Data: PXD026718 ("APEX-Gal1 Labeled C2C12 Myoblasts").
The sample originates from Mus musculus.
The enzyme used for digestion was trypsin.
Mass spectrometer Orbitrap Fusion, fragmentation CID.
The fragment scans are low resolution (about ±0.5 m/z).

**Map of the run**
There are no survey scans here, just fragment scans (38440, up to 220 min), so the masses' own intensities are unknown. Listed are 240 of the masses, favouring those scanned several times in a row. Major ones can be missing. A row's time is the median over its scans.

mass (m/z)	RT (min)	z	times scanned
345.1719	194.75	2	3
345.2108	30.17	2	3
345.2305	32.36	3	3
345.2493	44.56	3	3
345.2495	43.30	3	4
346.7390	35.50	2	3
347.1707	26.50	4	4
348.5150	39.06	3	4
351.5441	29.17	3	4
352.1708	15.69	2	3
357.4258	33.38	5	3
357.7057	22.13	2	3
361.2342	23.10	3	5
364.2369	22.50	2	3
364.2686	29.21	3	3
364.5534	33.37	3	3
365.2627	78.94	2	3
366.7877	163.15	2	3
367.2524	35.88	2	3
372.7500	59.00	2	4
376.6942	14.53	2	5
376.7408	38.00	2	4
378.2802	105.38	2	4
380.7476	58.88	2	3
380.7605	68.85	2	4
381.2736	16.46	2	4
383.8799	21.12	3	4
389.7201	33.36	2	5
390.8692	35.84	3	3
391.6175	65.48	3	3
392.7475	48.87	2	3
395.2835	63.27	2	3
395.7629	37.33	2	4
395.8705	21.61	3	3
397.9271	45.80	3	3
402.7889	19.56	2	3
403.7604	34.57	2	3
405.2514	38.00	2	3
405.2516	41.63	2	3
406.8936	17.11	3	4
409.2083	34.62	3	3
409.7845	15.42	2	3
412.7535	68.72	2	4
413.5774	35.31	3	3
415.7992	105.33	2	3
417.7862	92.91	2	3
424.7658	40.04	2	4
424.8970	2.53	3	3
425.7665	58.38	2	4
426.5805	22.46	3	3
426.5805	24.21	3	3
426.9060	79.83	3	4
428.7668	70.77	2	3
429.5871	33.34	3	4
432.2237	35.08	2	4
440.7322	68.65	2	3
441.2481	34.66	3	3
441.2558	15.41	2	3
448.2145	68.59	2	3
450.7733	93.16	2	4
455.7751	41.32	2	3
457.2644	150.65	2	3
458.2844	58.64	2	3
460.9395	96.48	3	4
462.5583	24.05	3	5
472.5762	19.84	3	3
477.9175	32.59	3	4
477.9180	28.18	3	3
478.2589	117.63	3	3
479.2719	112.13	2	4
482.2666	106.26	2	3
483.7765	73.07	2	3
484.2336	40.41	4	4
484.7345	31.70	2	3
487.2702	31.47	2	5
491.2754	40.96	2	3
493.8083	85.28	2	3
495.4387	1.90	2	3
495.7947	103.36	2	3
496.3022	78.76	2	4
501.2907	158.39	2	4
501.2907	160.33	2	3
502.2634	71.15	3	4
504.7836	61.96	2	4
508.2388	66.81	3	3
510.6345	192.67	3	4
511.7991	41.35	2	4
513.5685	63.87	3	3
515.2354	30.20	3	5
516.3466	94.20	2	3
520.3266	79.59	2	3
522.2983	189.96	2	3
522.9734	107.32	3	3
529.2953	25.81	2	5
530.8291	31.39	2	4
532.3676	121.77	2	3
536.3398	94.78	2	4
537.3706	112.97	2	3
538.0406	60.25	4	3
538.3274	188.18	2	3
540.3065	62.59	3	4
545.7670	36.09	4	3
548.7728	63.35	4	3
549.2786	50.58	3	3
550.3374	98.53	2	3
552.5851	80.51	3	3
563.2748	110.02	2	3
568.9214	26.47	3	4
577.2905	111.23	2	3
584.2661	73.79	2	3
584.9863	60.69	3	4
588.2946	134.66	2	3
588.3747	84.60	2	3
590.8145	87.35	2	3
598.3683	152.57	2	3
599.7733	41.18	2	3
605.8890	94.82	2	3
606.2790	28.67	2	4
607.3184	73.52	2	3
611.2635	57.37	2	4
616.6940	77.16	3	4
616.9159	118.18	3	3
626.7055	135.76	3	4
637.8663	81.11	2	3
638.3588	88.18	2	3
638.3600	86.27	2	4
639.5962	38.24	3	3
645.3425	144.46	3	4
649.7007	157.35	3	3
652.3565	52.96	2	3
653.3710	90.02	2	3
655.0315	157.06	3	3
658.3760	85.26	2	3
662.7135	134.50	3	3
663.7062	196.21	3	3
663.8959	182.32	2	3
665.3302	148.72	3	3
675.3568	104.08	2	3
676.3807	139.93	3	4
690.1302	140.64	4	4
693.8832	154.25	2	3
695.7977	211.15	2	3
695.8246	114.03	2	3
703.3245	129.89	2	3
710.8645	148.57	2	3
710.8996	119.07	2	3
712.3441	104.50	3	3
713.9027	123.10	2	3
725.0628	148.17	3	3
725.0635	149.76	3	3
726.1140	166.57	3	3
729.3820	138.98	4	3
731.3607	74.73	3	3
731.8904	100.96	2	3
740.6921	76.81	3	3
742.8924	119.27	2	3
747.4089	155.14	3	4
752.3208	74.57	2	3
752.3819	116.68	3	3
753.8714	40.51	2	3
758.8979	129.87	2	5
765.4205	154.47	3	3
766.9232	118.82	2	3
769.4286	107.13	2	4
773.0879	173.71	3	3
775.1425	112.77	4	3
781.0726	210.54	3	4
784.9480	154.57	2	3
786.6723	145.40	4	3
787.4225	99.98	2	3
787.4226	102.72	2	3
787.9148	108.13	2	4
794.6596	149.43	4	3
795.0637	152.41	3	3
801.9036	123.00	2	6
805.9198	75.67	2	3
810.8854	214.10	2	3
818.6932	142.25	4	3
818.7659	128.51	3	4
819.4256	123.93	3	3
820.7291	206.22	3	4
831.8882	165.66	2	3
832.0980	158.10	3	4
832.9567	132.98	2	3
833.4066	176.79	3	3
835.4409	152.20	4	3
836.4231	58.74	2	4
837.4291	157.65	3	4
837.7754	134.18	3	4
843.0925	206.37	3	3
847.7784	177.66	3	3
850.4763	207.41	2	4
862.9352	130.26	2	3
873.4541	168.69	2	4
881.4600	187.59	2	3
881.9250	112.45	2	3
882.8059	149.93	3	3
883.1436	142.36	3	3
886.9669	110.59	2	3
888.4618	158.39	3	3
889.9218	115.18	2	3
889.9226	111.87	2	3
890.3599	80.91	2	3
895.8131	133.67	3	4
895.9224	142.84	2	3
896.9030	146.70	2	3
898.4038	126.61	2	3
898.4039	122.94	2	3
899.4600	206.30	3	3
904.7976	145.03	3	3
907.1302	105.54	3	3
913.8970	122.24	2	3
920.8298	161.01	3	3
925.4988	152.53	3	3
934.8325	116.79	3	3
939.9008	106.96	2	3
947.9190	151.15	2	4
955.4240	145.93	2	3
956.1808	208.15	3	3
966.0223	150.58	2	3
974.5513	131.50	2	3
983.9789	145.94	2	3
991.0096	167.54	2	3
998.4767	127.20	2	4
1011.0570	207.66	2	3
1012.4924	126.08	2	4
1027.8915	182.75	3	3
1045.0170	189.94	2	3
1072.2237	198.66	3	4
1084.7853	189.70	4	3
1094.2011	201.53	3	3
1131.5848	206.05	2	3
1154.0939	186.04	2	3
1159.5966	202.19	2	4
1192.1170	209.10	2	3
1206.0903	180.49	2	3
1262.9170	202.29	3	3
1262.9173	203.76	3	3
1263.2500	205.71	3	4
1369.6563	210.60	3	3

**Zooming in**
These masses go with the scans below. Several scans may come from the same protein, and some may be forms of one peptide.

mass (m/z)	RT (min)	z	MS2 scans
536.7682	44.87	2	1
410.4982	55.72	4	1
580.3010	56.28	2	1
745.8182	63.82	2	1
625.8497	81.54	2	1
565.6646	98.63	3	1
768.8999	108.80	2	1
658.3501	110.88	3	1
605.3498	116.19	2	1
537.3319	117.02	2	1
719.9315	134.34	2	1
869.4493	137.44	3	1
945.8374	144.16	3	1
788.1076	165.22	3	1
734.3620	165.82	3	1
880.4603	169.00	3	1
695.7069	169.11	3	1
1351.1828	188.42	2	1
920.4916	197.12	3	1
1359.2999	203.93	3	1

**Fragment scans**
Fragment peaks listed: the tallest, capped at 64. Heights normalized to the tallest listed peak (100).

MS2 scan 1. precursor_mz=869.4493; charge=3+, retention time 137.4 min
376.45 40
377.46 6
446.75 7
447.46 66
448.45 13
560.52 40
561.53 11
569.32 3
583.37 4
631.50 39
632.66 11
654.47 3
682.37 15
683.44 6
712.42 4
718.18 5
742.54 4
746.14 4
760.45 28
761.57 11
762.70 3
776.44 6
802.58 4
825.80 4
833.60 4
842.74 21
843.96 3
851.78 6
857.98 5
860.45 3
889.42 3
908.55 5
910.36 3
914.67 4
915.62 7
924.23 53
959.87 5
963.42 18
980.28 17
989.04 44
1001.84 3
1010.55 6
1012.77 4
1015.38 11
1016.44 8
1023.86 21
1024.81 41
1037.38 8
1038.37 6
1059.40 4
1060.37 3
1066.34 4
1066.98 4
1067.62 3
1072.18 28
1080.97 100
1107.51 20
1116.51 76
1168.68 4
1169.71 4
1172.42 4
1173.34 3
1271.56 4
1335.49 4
Peak assignments: y1 = 376.45; y1 13C = 377.46; y2 = 447.46; y2 13C = 448.45; y3 = 560.52; y3 13C = 561.53; b5 = 583.37; y4 = 631.50; y4 13C = 632.66; b6 = 682.37; b6 13C = 683.44; y10++ = 718.18; y5-H2O = 742.54; y5 = 760.45; y5 13C = 761.57; b14++ = 842.74; b8 = 908.55; y13++ = 914.67; b15++ = 924.23; y14++ = 963.42; y15++ = 1012.77; b17-H2O++ or b17-NH3++ = 1015.38; b17++ = 1023.86; y7 = 1037.38; y7 13C = 1038.37; b18++ = 1080.97; b19-H2O++ or b19-NH3++ = 1107.51; b19++ = 1116.51
Sequence: LRPTDVPETYYSFNYEALAK[+229.1629]
Certainty: confident

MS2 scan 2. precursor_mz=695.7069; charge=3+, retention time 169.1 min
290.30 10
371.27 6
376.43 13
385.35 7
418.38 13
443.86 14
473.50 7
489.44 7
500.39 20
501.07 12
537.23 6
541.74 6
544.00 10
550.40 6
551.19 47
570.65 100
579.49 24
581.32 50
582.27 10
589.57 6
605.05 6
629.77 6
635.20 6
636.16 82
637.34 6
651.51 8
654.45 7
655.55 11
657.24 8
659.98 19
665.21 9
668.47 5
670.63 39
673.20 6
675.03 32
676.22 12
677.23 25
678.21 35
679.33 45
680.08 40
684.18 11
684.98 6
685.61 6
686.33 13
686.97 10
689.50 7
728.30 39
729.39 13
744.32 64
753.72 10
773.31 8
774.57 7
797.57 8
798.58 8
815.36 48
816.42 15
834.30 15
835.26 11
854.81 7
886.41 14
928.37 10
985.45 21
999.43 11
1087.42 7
Peak assignments: b6++ = 443.86; b7++ = 500.39; y9++ = 544.00; b8++ = 551.19; b9++ = 579.49; y4 = 581.32; y4 13C = 582.27; b10++ = 636.16; b11-H2O++ = 670.63; b11++ = 679.33; y5 = 728.30; y5 13C = 729.39; b5 = 773.31; y6 = 815.36; y6 13C = 816.42; b13++ = 834.30; b6 = 886.41; y7 = 928.37; y8 = 985.45; b7 = 999.43
Sequence: [+229.1629]-VTDVELITGLSFYQDR
Certainty: confident

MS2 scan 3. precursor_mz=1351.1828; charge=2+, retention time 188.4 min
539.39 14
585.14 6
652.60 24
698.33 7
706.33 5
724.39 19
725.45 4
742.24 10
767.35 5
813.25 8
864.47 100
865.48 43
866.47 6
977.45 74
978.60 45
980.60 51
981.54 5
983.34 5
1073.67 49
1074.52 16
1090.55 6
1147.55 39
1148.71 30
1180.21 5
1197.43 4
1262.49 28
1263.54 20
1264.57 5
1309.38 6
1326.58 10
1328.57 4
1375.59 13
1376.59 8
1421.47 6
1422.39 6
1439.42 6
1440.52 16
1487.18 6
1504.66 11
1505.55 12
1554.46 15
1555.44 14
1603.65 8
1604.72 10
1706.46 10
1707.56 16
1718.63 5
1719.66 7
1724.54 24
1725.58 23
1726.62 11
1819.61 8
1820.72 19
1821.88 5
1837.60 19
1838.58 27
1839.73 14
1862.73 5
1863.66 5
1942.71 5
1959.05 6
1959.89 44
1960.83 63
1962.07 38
Peak assignments: y2 = 539.39; b6-H2O = 724.39; b6-H2O 13C = 725.45; b6 = 742.24; y4 = 767.35; y5 = 864.47; y5 13C = 865.48; y6 = 977.45; y6 13C = 978.60; y16++ = 980.60; b9 = 983.34; y17++ = 1073.67; y7 = 1090.55; y8 = 1147.55; y8 13C = 1148.71; b11 = 1197.43; y9 = 1262.49; y9 13C = 1263.54; b12-NH3 = 1309.38; b12 = 1326.58; y10 = 1375.59; y10 13C = 1376.59; b13-H2O = 1421.47; b13 = 1439.42; y11 = 1504.66; y11 13C = 1505.55; b14 = 1554.46; b14 13C = 1555.44; y12 = 1603.65; b16-H2O = 1706.46; y13 = 1718.63; y13 13C = 1719.66; b16 = 1724.54; b16 13C = 1725.58; b17-H2O = 1819.61; b17 = 1837.60; b17 13C = 1838.58; y15 = 1862.73; y15 13C = 1863.66; y16 = 1959.89; y16 13C = 1960.83
Sequence: SGTYFWPGSDVEIDGILPDIYK[+229.1629]
Certainty: confident

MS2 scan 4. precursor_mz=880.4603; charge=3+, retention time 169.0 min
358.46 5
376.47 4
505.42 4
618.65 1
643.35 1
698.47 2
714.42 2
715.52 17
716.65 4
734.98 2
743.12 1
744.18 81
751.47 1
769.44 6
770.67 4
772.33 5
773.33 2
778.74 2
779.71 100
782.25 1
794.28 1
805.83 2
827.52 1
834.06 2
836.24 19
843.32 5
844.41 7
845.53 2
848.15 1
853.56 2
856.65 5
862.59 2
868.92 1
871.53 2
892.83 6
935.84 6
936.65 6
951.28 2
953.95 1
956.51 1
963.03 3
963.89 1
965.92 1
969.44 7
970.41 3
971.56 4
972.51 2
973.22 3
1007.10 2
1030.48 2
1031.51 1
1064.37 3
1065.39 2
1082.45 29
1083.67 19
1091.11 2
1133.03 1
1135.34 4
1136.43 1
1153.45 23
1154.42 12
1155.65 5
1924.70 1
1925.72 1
Peak assignments: y1 = 376.47; y2 = 505.42; y4 = 715.52; y4 13C = 716.65; y11++ = 744.18; b8 = 769.44; y12++ = 779.71; b17++ = 834.06; y13++ = 836.24; y5 = 844.41; y5 13C = 845.53; b9 = 856.65; y14++ = 892.83; b10 = 969.44; b10 13C = 970.41; y16++ = 971.56; b11 or y19-H2O++ = 1082.45; y19++ = 1091.11; b12 = 1153.45; b12 13C = 1154.42
Sequence: ELESPAAASLLAPMDLGEEPLEK[+229.1629]
Certainty: confident

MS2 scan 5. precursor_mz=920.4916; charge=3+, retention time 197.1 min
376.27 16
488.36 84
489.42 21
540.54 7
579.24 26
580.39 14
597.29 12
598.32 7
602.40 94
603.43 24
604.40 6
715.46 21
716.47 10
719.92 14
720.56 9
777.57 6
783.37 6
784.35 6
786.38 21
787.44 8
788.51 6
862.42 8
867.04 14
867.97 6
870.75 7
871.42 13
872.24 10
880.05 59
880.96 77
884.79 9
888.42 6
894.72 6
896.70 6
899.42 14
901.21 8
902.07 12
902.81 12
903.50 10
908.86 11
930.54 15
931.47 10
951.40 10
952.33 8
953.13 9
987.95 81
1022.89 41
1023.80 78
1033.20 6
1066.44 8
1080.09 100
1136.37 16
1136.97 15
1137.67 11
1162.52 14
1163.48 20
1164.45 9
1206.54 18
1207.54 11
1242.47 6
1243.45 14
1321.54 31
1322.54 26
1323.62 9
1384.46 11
Peak assignments: y4 = 488.36; y4 13C = 489.42; y5 = 602.40; y5 13C = 603.43; y6 = 715.46; y6 13C = 716.47; y12++ = 719.92; y13++ = 777.57; b5 = 783.37; y7 = 786.38; y7 13C = 787.44; b12++ = 867.04; y8 = 899.42; b6 = 930.54; b6 13C = 931.47; b14++ = 987.95; b15++ = 1022.89; b16++ = 1080.09; b17++ = 1136.97; b8 = 1206.54; b8 13C = 1207.54; b9 = 1321.54; b9 13C = 1322.54
Sequence: [+229.1629]-IEPLTFYLDPQWQLALNPSER
Certainty: probable

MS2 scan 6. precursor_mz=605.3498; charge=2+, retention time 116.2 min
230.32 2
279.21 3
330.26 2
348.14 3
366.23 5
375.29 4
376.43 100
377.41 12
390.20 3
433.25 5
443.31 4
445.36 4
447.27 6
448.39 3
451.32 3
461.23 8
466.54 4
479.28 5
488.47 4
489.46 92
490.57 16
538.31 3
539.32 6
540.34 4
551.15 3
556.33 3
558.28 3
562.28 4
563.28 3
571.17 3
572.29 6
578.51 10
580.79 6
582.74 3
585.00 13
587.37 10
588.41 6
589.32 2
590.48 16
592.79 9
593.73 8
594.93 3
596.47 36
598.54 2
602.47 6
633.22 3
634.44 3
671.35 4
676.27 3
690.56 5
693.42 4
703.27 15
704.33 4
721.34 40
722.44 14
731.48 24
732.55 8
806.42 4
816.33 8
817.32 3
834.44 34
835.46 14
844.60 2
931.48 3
Peak assignments: b2 = 279.21; b3-H2O = 348.14; y1 = 376.43; y1 13C = 377.41; b4-H2O = 461.23; b4 = 479.28; y2 = 489.46; y2 13C = 490.57; p-H2O++ = 596.47; y3 = 602.47; b6-H2O = 703.27; b6-H2O 13C = 704.33; b6 = 721.34; b6 13C = 722.44; y4 = 731.48; y4 13C = 732.55; a7 = 806.42; b7 = 834.44; b7 13C = 835.46; y5 = 844.60
Sequence: YDSLEILK[+229.1629]
Certainty: confident

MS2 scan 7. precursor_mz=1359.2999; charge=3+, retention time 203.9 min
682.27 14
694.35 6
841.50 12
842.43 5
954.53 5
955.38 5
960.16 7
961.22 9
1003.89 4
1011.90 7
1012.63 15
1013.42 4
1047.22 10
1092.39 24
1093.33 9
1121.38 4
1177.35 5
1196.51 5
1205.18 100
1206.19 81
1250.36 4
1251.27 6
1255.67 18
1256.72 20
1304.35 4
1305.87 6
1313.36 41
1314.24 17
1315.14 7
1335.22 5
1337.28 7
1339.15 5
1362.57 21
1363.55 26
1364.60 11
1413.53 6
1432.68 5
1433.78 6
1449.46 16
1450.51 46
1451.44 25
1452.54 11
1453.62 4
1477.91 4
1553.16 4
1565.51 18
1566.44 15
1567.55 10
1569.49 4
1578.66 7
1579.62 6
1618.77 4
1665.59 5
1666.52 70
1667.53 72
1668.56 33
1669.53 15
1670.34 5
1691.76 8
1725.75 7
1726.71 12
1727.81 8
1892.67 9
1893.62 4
Peak assignments: y6 = 694.35; y7 = 841.50; y7 13C = 842.43; b6 = 961.22; y18++ = 1011.90; y19++ = 1092.39; b7 = 1121.38; y21++ = 1205.18; b8 = 1250.36; y22++ = 1255.67; b20++ or y23++ = 1313.36; b9 = 1337.28; y12 = 1362.57; y13 = 1449.46; b10 = 1450.51; b10 13C = 1451.44; b11 = 1565.51; b11 13C = 1566.44; y14 = 1578.66; y14 13C = 1579.62; b12 = 1666.52; b12 13C = 1667.53; y15 = 1725.75; b14 = 1892.67; b14 13C = 1893.62
Sequence: [+229.1629]-SWVEETC[+57.0215]ESIDTPEC[+57.0215]PAEFESPPTLLFSLDGFR selected as M+1
Certainty: confident

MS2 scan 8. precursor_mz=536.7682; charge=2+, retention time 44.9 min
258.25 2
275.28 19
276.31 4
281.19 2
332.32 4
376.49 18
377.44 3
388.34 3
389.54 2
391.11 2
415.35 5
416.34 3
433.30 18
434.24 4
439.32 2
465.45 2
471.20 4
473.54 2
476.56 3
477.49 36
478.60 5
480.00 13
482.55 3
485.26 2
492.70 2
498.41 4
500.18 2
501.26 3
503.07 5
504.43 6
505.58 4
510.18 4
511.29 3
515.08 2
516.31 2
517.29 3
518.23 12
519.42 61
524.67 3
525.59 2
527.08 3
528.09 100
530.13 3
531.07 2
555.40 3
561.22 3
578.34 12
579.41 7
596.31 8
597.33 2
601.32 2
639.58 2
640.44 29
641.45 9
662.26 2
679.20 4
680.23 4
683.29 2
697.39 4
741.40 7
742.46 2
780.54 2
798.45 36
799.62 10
Peak assignments: b2-NH3 = 258.25; b2 = 275.28; b3 = 332.32; y1 = 376.49; y1 13C = 377.44; b4-H2O = 415.35; b4 = 433.30; b4 13C = 434.24; y2 = 477.49; y2 13C = 478.60; y6++ = 480.00; p-H2O++ = 528.09; b5-H2O = 578.34; b5 = 596.31; b5 13C = 597.33; y3 = 640.44; y3 13C = 641.45; b6 = 697.39; y5-H2O = 780.54; y5 = 798.45; y5 13C = 799.62
Sequence: NC[+57.0215]GTYTK[+229.1629]
Certainty: confident

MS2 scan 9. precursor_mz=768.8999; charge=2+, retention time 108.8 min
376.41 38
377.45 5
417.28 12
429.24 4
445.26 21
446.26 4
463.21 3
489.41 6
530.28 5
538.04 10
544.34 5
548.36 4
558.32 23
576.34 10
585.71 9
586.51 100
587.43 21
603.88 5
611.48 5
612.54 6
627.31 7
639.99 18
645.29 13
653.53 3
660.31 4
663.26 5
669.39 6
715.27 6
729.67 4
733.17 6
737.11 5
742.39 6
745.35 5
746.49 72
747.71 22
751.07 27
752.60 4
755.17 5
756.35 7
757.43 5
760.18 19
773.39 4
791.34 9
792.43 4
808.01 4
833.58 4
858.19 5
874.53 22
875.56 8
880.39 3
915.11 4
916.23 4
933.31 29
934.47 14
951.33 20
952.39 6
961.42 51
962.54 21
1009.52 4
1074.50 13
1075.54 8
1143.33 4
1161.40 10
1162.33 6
Peak assignments: y1 = 376.41; y1 13C = 377.45; b4-H2O = 445.26; b4-H2O 13C = 446.26; b4 = 463.21; y2 = 489.41; y7++ = 538.04; b5-H2O = 558.32; b5 = 576.34; y3 = 586.51; y3 13C = 587.43; y8++ = 611.48; y9++ = 639.99; b6-H2O = 645.29; b6 = 663.26; y4 = 746.49; p-H2O++ = 760.18; b7-H2O = 773.39; b7 = 791.34; b7 13C = 792.43; y5 = 874.53; y5 13C = 875.56; b8-H2O = 933.31; b8-H2O 13C = 934.47; b8 = 951.33; b8 13C = 952.39; y6 = 961.42; y6 13C = 962.54; y7 = 1074.50; y7 13C = 1075.54; b10 = 1161.40; b10 13C = 1162.33
Sequence: EEGFLSQC[+57.0215]PIK[+229.1629]
Certainty: confident

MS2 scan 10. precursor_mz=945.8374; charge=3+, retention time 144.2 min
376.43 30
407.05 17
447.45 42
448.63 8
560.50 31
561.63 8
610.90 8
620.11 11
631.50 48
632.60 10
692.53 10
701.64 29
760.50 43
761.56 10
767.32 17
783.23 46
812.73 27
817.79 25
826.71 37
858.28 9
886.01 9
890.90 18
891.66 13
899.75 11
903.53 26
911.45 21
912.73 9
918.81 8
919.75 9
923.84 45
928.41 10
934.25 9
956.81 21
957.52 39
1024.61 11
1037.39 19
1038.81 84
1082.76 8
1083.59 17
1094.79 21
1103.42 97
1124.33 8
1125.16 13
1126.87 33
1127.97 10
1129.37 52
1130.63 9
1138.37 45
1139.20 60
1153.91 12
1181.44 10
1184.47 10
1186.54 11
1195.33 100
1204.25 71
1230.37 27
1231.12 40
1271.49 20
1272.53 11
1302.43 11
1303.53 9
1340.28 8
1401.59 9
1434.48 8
Relative to scan 1, this peptide measures about 229.16 Da heavier. Shared peaks include that scan's y1, y2, y3, y4 and y5. Moved by the same mass, divided by the ion's charge: scan 1's b5 to 812.73, b15++ to 1038.81, b17++ to 1138.37, b18++ to 1195.33.
Peak assignments: y1 = 376.43; b5++ = 407.05; y2 = 447.45; y2 13C = 448.63; y3 = 560.50; y3 13C = 561.63; b9++ = 620.11; y4 = 631.50; y4 13C = 632.60; b10-H2O++ = 692.53; b10++ = 701.64; y5 = 760.50; y5 13C = 761.56; b11++ = 783.23; b5 = 812.73; b12++ = 826.71; y6 = 923.84; b15++ = 1038.81; b16++ = 1103.42; b17++ = 1138.37; b18++ = 1195.33
Sequence: [+229.1629]-LRPTDVPETYYSFNYEALAK[+229.1629]
Certainty: confident

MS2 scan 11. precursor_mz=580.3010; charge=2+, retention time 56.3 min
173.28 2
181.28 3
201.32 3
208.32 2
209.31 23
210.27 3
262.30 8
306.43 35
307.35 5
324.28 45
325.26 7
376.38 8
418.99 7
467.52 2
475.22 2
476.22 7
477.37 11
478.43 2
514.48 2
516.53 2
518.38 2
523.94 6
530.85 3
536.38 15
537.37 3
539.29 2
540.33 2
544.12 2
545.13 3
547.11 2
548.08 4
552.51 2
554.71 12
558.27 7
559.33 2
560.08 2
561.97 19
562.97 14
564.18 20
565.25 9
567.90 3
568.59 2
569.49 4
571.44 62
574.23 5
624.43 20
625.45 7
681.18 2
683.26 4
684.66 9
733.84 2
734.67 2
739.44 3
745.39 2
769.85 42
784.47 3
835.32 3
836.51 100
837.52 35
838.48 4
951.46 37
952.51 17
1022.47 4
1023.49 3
Peak assignments: a2 = 181.28; b2 = 209.31; b3 = 324.28; y1 = 376.38; y5++ = 418.99; y2 = 477.37; y2 13C = 478.43; b5 = 536.38; b5 13C = 537.37; p-H2O++ = 571.44; y3 = 624.43; y3 13C = 625.45; b6 = 683.26; y4 = 739.44; b7 = 784.47; y5 = 836.51; y5 13C = 837.52; y6 = 951.46; y6 13C = 952.51; y7 = 1022.47; y7 13C = 1023.49
Sequence: HADPDFTK[+229.1629]
Certainty: confident

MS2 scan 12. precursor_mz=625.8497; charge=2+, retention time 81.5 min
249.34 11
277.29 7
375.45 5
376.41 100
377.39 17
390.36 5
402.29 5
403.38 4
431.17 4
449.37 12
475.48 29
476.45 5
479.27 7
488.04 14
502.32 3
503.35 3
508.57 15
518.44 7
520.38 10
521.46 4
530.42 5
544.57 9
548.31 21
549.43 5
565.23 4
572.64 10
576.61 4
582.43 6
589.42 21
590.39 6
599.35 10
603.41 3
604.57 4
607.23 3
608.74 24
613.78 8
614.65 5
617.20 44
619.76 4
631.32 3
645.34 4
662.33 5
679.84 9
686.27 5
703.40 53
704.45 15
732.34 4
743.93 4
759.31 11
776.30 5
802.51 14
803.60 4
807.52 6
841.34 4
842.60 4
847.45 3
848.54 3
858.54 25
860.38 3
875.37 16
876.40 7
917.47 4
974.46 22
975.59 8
Peak assignments: a2 = 249.34; b2 = 277.29; y1 = 376.41; y1 13C = 377.39; b4-H2O = 431.17; b4 = 449.37; y2 = 475.48; y2 13C = 476.45; y7++ = 488.04; b5-H2O = 530.42; y8++ = 544.57; b5 = 548.31; b5 13C = 549.43; y3 = 589.42; y3 13C = 590.39; p-H2O++ = 617.20; b6-NH3 = 645.34; b6 = 662.33; y4 = 703.40; y4 13C = 704.45; b7-NH3 = 759.31; b7 = 776.30; y5 = 802.51; y5 13C = 803.60; b8-NH3 = 858.54; b8 = 875.37; b8 13C = 876.40; y6 = 917.47; y7 = 974.46; y7 13C = 975.59
Sequence: YLGDVNNVK[+229.1629]
Certainty: confident

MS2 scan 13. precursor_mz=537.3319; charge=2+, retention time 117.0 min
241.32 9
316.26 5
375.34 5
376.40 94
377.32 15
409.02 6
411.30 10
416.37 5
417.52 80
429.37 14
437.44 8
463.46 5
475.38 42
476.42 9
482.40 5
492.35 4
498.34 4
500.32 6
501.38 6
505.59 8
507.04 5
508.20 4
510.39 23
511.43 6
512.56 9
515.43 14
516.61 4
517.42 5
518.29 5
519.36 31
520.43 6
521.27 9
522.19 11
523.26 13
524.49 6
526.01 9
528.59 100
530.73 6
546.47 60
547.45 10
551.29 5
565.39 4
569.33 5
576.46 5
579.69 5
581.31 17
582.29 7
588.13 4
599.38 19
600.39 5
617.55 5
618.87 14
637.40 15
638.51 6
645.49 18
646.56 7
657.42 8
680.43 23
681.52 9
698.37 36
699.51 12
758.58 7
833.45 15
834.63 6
Peak assignments: b2 = 316.26; y1 = 376.40; y1 13C = 377.32; b3-H2O = 411.30; b3 = 429.37; y2 = 475.38; y2 13C = 476.42; a4 = 500.32; b4-H2O = 510.39; b4-H2O 13C = 511.43; p-H2O++ = 528.59; y3 = 546.47; y3 13C = 547.45; b5-H2O = 581.31; b5-H2O 13C = 582.29; b5 = 599.38; b5 13C = 600.39; y4 = 645.49; y4 13C = 646.56; b6-H2O = 680.43; b6-H2O 13C = 681.52; b6 = 698.37; b6 13C = 699.51; y5 = 758.58
Sequence: EWLVAVK[+229.1629]
Certainty: confident

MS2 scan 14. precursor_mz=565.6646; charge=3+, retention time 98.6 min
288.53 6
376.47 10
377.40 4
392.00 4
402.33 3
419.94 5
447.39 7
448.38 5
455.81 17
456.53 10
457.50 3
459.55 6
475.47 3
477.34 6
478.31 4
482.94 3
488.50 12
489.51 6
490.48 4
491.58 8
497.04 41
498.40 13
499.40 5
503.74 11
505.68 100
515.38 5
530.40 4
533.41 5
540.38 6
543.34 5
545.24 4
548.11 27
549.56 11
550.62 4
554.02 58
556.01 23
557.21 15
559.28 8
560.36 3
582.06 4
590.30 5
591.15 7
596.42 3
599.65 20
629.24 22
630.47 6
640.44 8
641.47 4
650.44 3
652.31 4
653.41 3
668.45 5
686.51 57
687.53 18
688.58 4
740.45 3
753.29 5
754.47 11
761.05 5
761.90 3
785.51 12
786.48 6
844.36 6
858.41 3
Peak assignments: b5++ = 455.81; b2-NH3 = 488.50; y4 = 498.40; y4 13C = 499.40; b6++ = 505.68; b8++ or y5 = 599.65; a3 = 640.44; y6 = 686.51; y6 13C = 687.53; a4 = 754.47; y7 = 785.51; y7 13C = 786.48
Sequence: K[+229.1629]FYNQVSTPLLR
Certainty: probable

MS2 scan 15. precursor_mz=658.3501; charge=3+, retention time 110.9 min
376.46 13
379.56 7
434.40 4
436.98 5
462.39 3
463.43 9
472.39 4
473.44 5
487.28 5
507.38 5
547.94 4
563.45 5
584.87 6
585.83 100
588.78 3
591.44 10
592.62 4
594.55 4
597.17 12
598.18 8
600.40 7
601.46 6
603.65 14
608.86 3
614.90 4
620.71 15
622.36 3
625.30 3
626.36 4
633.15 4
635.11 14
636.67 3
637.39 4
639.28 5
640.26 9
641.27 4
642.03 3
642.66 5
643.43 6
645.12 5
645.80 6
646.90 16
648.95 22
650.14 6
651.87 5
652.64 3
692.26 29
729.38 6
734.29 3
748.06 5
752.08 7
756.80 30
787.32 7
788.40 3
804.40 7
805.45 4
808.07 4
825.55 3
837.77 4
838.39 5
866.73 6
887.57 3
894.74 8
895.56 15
Peak assignments: y1 = 376.46; b5 = 462.39; y2 = 507.38; y8++ = 585.83; b6 = 591.44; b6 13C = 592.62; y14+++ = 597.17; y9++ = 635.11; y10++ = 692.26; y11++ = 756.80
Sequence: LAGGYENVPTVDIHMK[+229.1629]
Certainty: confident

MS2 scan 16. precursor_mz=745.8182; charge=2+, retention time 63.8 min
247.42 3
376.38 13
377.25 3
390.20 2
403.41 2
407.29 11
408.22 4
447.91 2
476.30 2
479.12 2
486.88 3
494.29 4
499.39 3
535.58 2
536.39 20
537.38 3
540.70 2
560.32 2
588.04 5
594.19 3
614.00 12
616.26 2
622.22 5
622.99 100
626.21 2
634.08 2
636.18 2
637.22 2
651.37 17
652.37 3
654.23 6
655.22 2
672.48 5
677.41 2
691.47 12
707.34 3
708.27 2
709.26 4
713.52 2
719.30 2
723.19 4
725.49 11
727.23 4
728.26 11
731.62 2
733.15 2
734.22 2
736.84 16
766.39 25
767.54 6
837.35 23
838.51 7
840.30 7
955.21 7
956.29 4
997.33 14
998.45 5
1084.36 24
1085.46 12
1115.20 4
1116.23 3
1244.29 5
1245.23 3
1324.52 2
Peak assignments: y1 = 376.38; y1 13C = 377.25; b3 = 407.29; b3 13C = 408.22; b4-H2O = 476.30; b4 = 494.29; y6++ = 499.39; y2 = 536.39; y2 13C = 537.38; y8-H2O++ = 614.00; y8++ = 622.99; b5-H2O = 636.18; y3 = 651.37; y3 13C = 652.37; b5 = 654.23; b5 13C = 655.22; y9++ = 672.48; b6-H2O = 707.34; b6 = 725.49; p-H2O++ = 736.84; y4 = 766.39; y4 13C = 767.54; y5 = 837.35; y5 13C = 838.51; b7 = 840.30; b8 = 955.21; b8 13C = 956.29; y6 = 997.33; y6 13C = 998.45; y7 = 1084.36; y7 13C = 1085.46; b9 = 1115.20; b9 13C = 1116.23
Sequence: FVC[+57.0215]SC[+57.0215]ADDC[+57.0215]K[+229.1629]
Certainty: confident

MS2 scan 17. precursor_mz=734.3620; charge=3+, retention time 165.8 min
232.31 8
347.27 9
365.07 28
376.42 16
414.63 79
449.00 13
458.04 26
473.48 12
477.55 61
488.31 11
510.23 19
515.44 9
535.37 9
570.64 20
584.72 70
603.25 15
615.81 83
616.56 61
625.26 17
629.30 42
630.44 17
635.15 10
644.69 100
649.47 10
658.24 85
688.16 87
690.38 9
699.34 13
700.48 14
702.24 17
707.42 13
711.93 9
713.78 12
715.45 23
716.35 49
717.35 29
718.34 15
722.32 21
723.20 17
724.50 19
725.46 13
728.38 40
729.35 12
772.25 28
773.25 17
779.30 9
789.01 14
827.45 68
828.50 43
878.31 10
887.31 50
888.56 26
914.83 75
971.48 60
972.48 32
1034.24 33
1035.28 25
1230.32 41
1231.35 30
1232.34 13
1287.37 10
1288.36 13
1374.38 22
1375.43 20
Peak assignments: y3 = 347.27; y4 = 510.23; b10++ = 584.72; y10++ = 615.81; y5 = 625.26; b4 = 629.30; b4 13C = 630.44; y11++ = 644.69; b11++ = 658.24; y12++ = 688.16; b12++ = 715.45; b5 = 728.38; b5 13C = 729.35; y6 = 772.25; y6 13C = 773.25; b13++ = 789.01; b6 = 827.45; b6 13C = 828.50; y7 = 887.31; b8 = 971.48; b8 13C = 972.48; y8 = 1034.24; y8 13C = 1035.28
Sequence: [+229.1629]-N[+0.9840]GINVVSGPVFDFDYDGR
Certainty: probable
Competing matches: [+229.1629]-NGIN[+0.9840]VVSGPVFDFDYDGR (unlikely)
Too few site-determining ions to place the modification firmly.

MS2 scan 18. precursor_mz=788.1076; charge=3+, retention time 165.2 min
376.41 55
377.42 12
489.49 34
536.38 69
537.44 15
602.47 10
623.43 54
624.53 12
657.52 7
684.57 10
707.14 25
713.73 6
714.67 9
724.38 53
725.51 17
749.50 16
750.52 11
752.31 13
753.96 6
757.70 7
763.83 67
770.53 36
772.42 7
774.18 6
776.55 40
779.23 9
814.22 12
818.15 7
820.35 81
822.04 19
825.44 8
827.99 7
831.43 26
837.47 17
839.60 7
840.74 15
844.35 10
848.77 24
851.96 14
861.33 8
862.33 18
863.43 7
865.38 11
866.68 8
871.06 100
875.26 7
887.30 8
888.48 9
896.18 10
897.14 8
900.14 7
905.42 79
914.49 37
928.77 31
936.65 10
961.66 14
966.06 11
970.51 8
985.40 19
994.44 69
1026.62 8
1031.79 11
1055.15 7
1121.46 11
Peak assignments: y1 = 376.41; y1 13C = 377.42; y2 = 536.38; y2 13C = 537.44; y3 = 623.43; y3 13C = 624.53; b11++ = 657.52; b6 = 684.57; y4 = 724.38; y4 13C = 725.51; b13++ = 763.83; b14++ = 820.35; y5 = 837.47; b16++ = 914.49; y6 = 936.65; b17++ = 994.44
Sequence: SQEILIPTHFFIVLTSC[+57.0215]K[+229.1629]
Certainty: confident

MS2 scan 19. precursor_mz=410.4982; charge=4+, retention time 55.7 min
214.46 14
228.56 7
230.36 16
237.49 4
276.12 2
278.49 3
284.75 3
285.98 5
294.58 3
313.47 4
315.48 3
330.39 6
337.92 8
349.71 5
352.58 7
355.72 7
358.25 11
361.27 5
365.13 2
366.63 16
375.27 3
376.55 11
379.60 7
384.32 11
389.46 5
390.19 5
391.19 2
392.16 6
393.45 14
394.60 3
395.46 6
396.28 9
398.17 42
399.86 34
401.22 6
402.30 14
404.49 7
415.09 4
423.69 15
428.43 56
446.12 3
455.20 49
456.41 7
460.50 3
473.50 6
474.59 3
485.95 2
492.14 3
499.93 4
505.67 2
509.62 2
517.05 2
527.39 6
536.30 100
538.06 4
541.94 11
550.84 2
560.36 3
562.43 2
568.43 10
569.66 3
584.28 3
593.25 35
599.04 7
Peak assignments: y1-H2O or y7+++ = 358.25; b4++ = 366.63; y5++ = 398.17; b5++ = 423.69; b2 or y6++ = 455.20; y7++ = 536.30; b3 = 568.43; y8++ = 593.25
Sequence: K[+229.1629]PIYNPSHPK[+229.1629]
Certainty: unlikely

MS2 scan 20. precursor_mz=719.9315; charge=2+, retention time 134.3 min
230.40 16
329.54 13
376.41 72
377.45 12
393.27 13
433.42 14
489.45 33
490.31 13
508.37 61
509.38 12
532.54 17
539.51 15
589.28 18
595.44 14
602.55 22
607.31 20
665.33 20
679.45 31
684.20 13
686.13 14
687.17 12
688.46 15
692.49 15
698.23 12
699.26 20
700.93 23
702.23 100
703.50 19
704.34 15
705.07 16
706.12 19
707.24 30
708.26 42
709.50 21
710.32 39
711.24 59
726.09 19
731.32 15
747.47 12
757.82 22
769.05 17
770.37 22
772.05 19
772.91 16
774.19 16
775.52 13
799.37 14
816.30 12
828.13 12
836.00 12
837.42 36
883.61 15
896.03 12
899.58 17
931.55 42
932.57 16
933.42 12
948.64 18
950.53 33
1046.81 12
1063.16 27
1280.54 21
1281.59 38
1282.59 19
Against scan 6, the neutral mass is about 229.16 Da heavier. Recurring here: that scan's y1, y2, y3 and y4. Shifted by that mass: that scan's b2 to 508.37, b4 to 708.26, b6 to 950.53.
Peak assignments: y1 = 376.41; y1 13C = 377.45; b1 = 393.27; y2 = 489.45; b2 = 508.37; b2 13C = 509.38; b3 = 595.44; y3 = 602.55; b4 = 708.26; p-H2O++ = 711.24; y4 = 731.32; b5 = 837.42; y6 = 931.55; b6 = 950.53; y7 = 1046.81
Sequence: [+229.1629]-YDSLEILK[+229.1629]
Certainty: confident

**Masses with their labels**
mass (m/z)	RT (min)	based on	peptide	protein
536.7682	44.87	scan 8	NC[+57.0215]GTYTK[+229.1629]	Enpp1
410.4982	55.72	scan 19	K[+229.1629]PIYNPSHPK[+229.1629] (only a guess)	Enpp1, if the peptide is right
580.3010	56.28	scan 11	HADPDFTK[+229.1629]	Itih2
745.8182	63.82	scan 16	FVC[+57.0215]SC[+57.0215]ADDC[+57.0215]K[+229.1629]	Enpp1
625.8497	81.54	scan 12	YLGDVNNVK[+229.1629]	Enpp1
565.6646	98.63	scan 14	K[+229.1629]FYNQVSTPLLR	Itih2
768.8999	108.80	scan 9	EEGFLSQC[+57.0215]PIK[+229.1629]	Enpp1
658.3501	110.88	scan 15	LAGGYENVPTVDIHMK[+229.1629]	Plod3
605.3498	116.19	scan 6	YDSLEILK[+229.1629]	Enpp1
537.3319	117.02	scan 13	EWLVAVK[+229.1629]	Colgalt1
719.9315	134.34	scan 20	[+229.1629]-YDSLEILK[+229.1629]	Enpp1
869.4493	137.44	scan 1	LRPTDVPETYYSFNYEALAK[+229.1629]	Enpp1
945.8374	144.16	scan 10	[+229.1629]-LRPTDVPETYYSFNYEALAK[+229.1629]	Enpp1
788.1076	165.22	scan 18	SQEILIPTHFFIVLTSC[+57.0215]K[+229.1629]	Enpp1
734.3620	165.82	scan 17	[+229.1629]-N[+0.9840]GINVVSGPVFDFDYDGR (site uncertain)	Enpp1
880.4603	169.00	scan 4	ELESPAAASLLAPMDLGEEPLEK[+229.1629]	Enpp1
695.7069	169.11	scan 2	[+229.1629]-VTDVELITGLSFYQDR	Enpp1
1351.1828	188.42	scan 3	SGTYFWPGSDVEIDGILPDIYK[+229.1629]	Enpp1
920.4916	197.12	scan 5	[+229.1629]-IEPLTFYLDPQWQLALNPSER	Enpp1
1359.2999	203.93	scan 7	[+229.1629]-SWVEETC[+57.0215]ESIDTPEC[+57.0215]PAEFESPPTLLFSLDGFR selected as M+1	Enpp1

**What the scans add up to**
- Scans 1, 2, 3, 4, 5, 6, 7, 8, 9, 10, 12, 16, 17, 18 and 20: 13 peptides of Ectonucleotide pyrophosphatase/phosphodiesterase family member 1 (Enpp1, P06802). These scans cover residues 22-44, 144-153, 171-203, 222-228, 299-320, 422-430, 439-458, 489-509, 589-599, 770-795, 803-820 and 870-885 of its 906 residues. Scan 19 may belong here too.
- Scans 11 and 14: 2 peptides of Inter-alpha-trypsin inhibitor heavy chain H2 (Itih2, Q61703). These scans cover residues 488-499 and 574-581 of its 946 residues.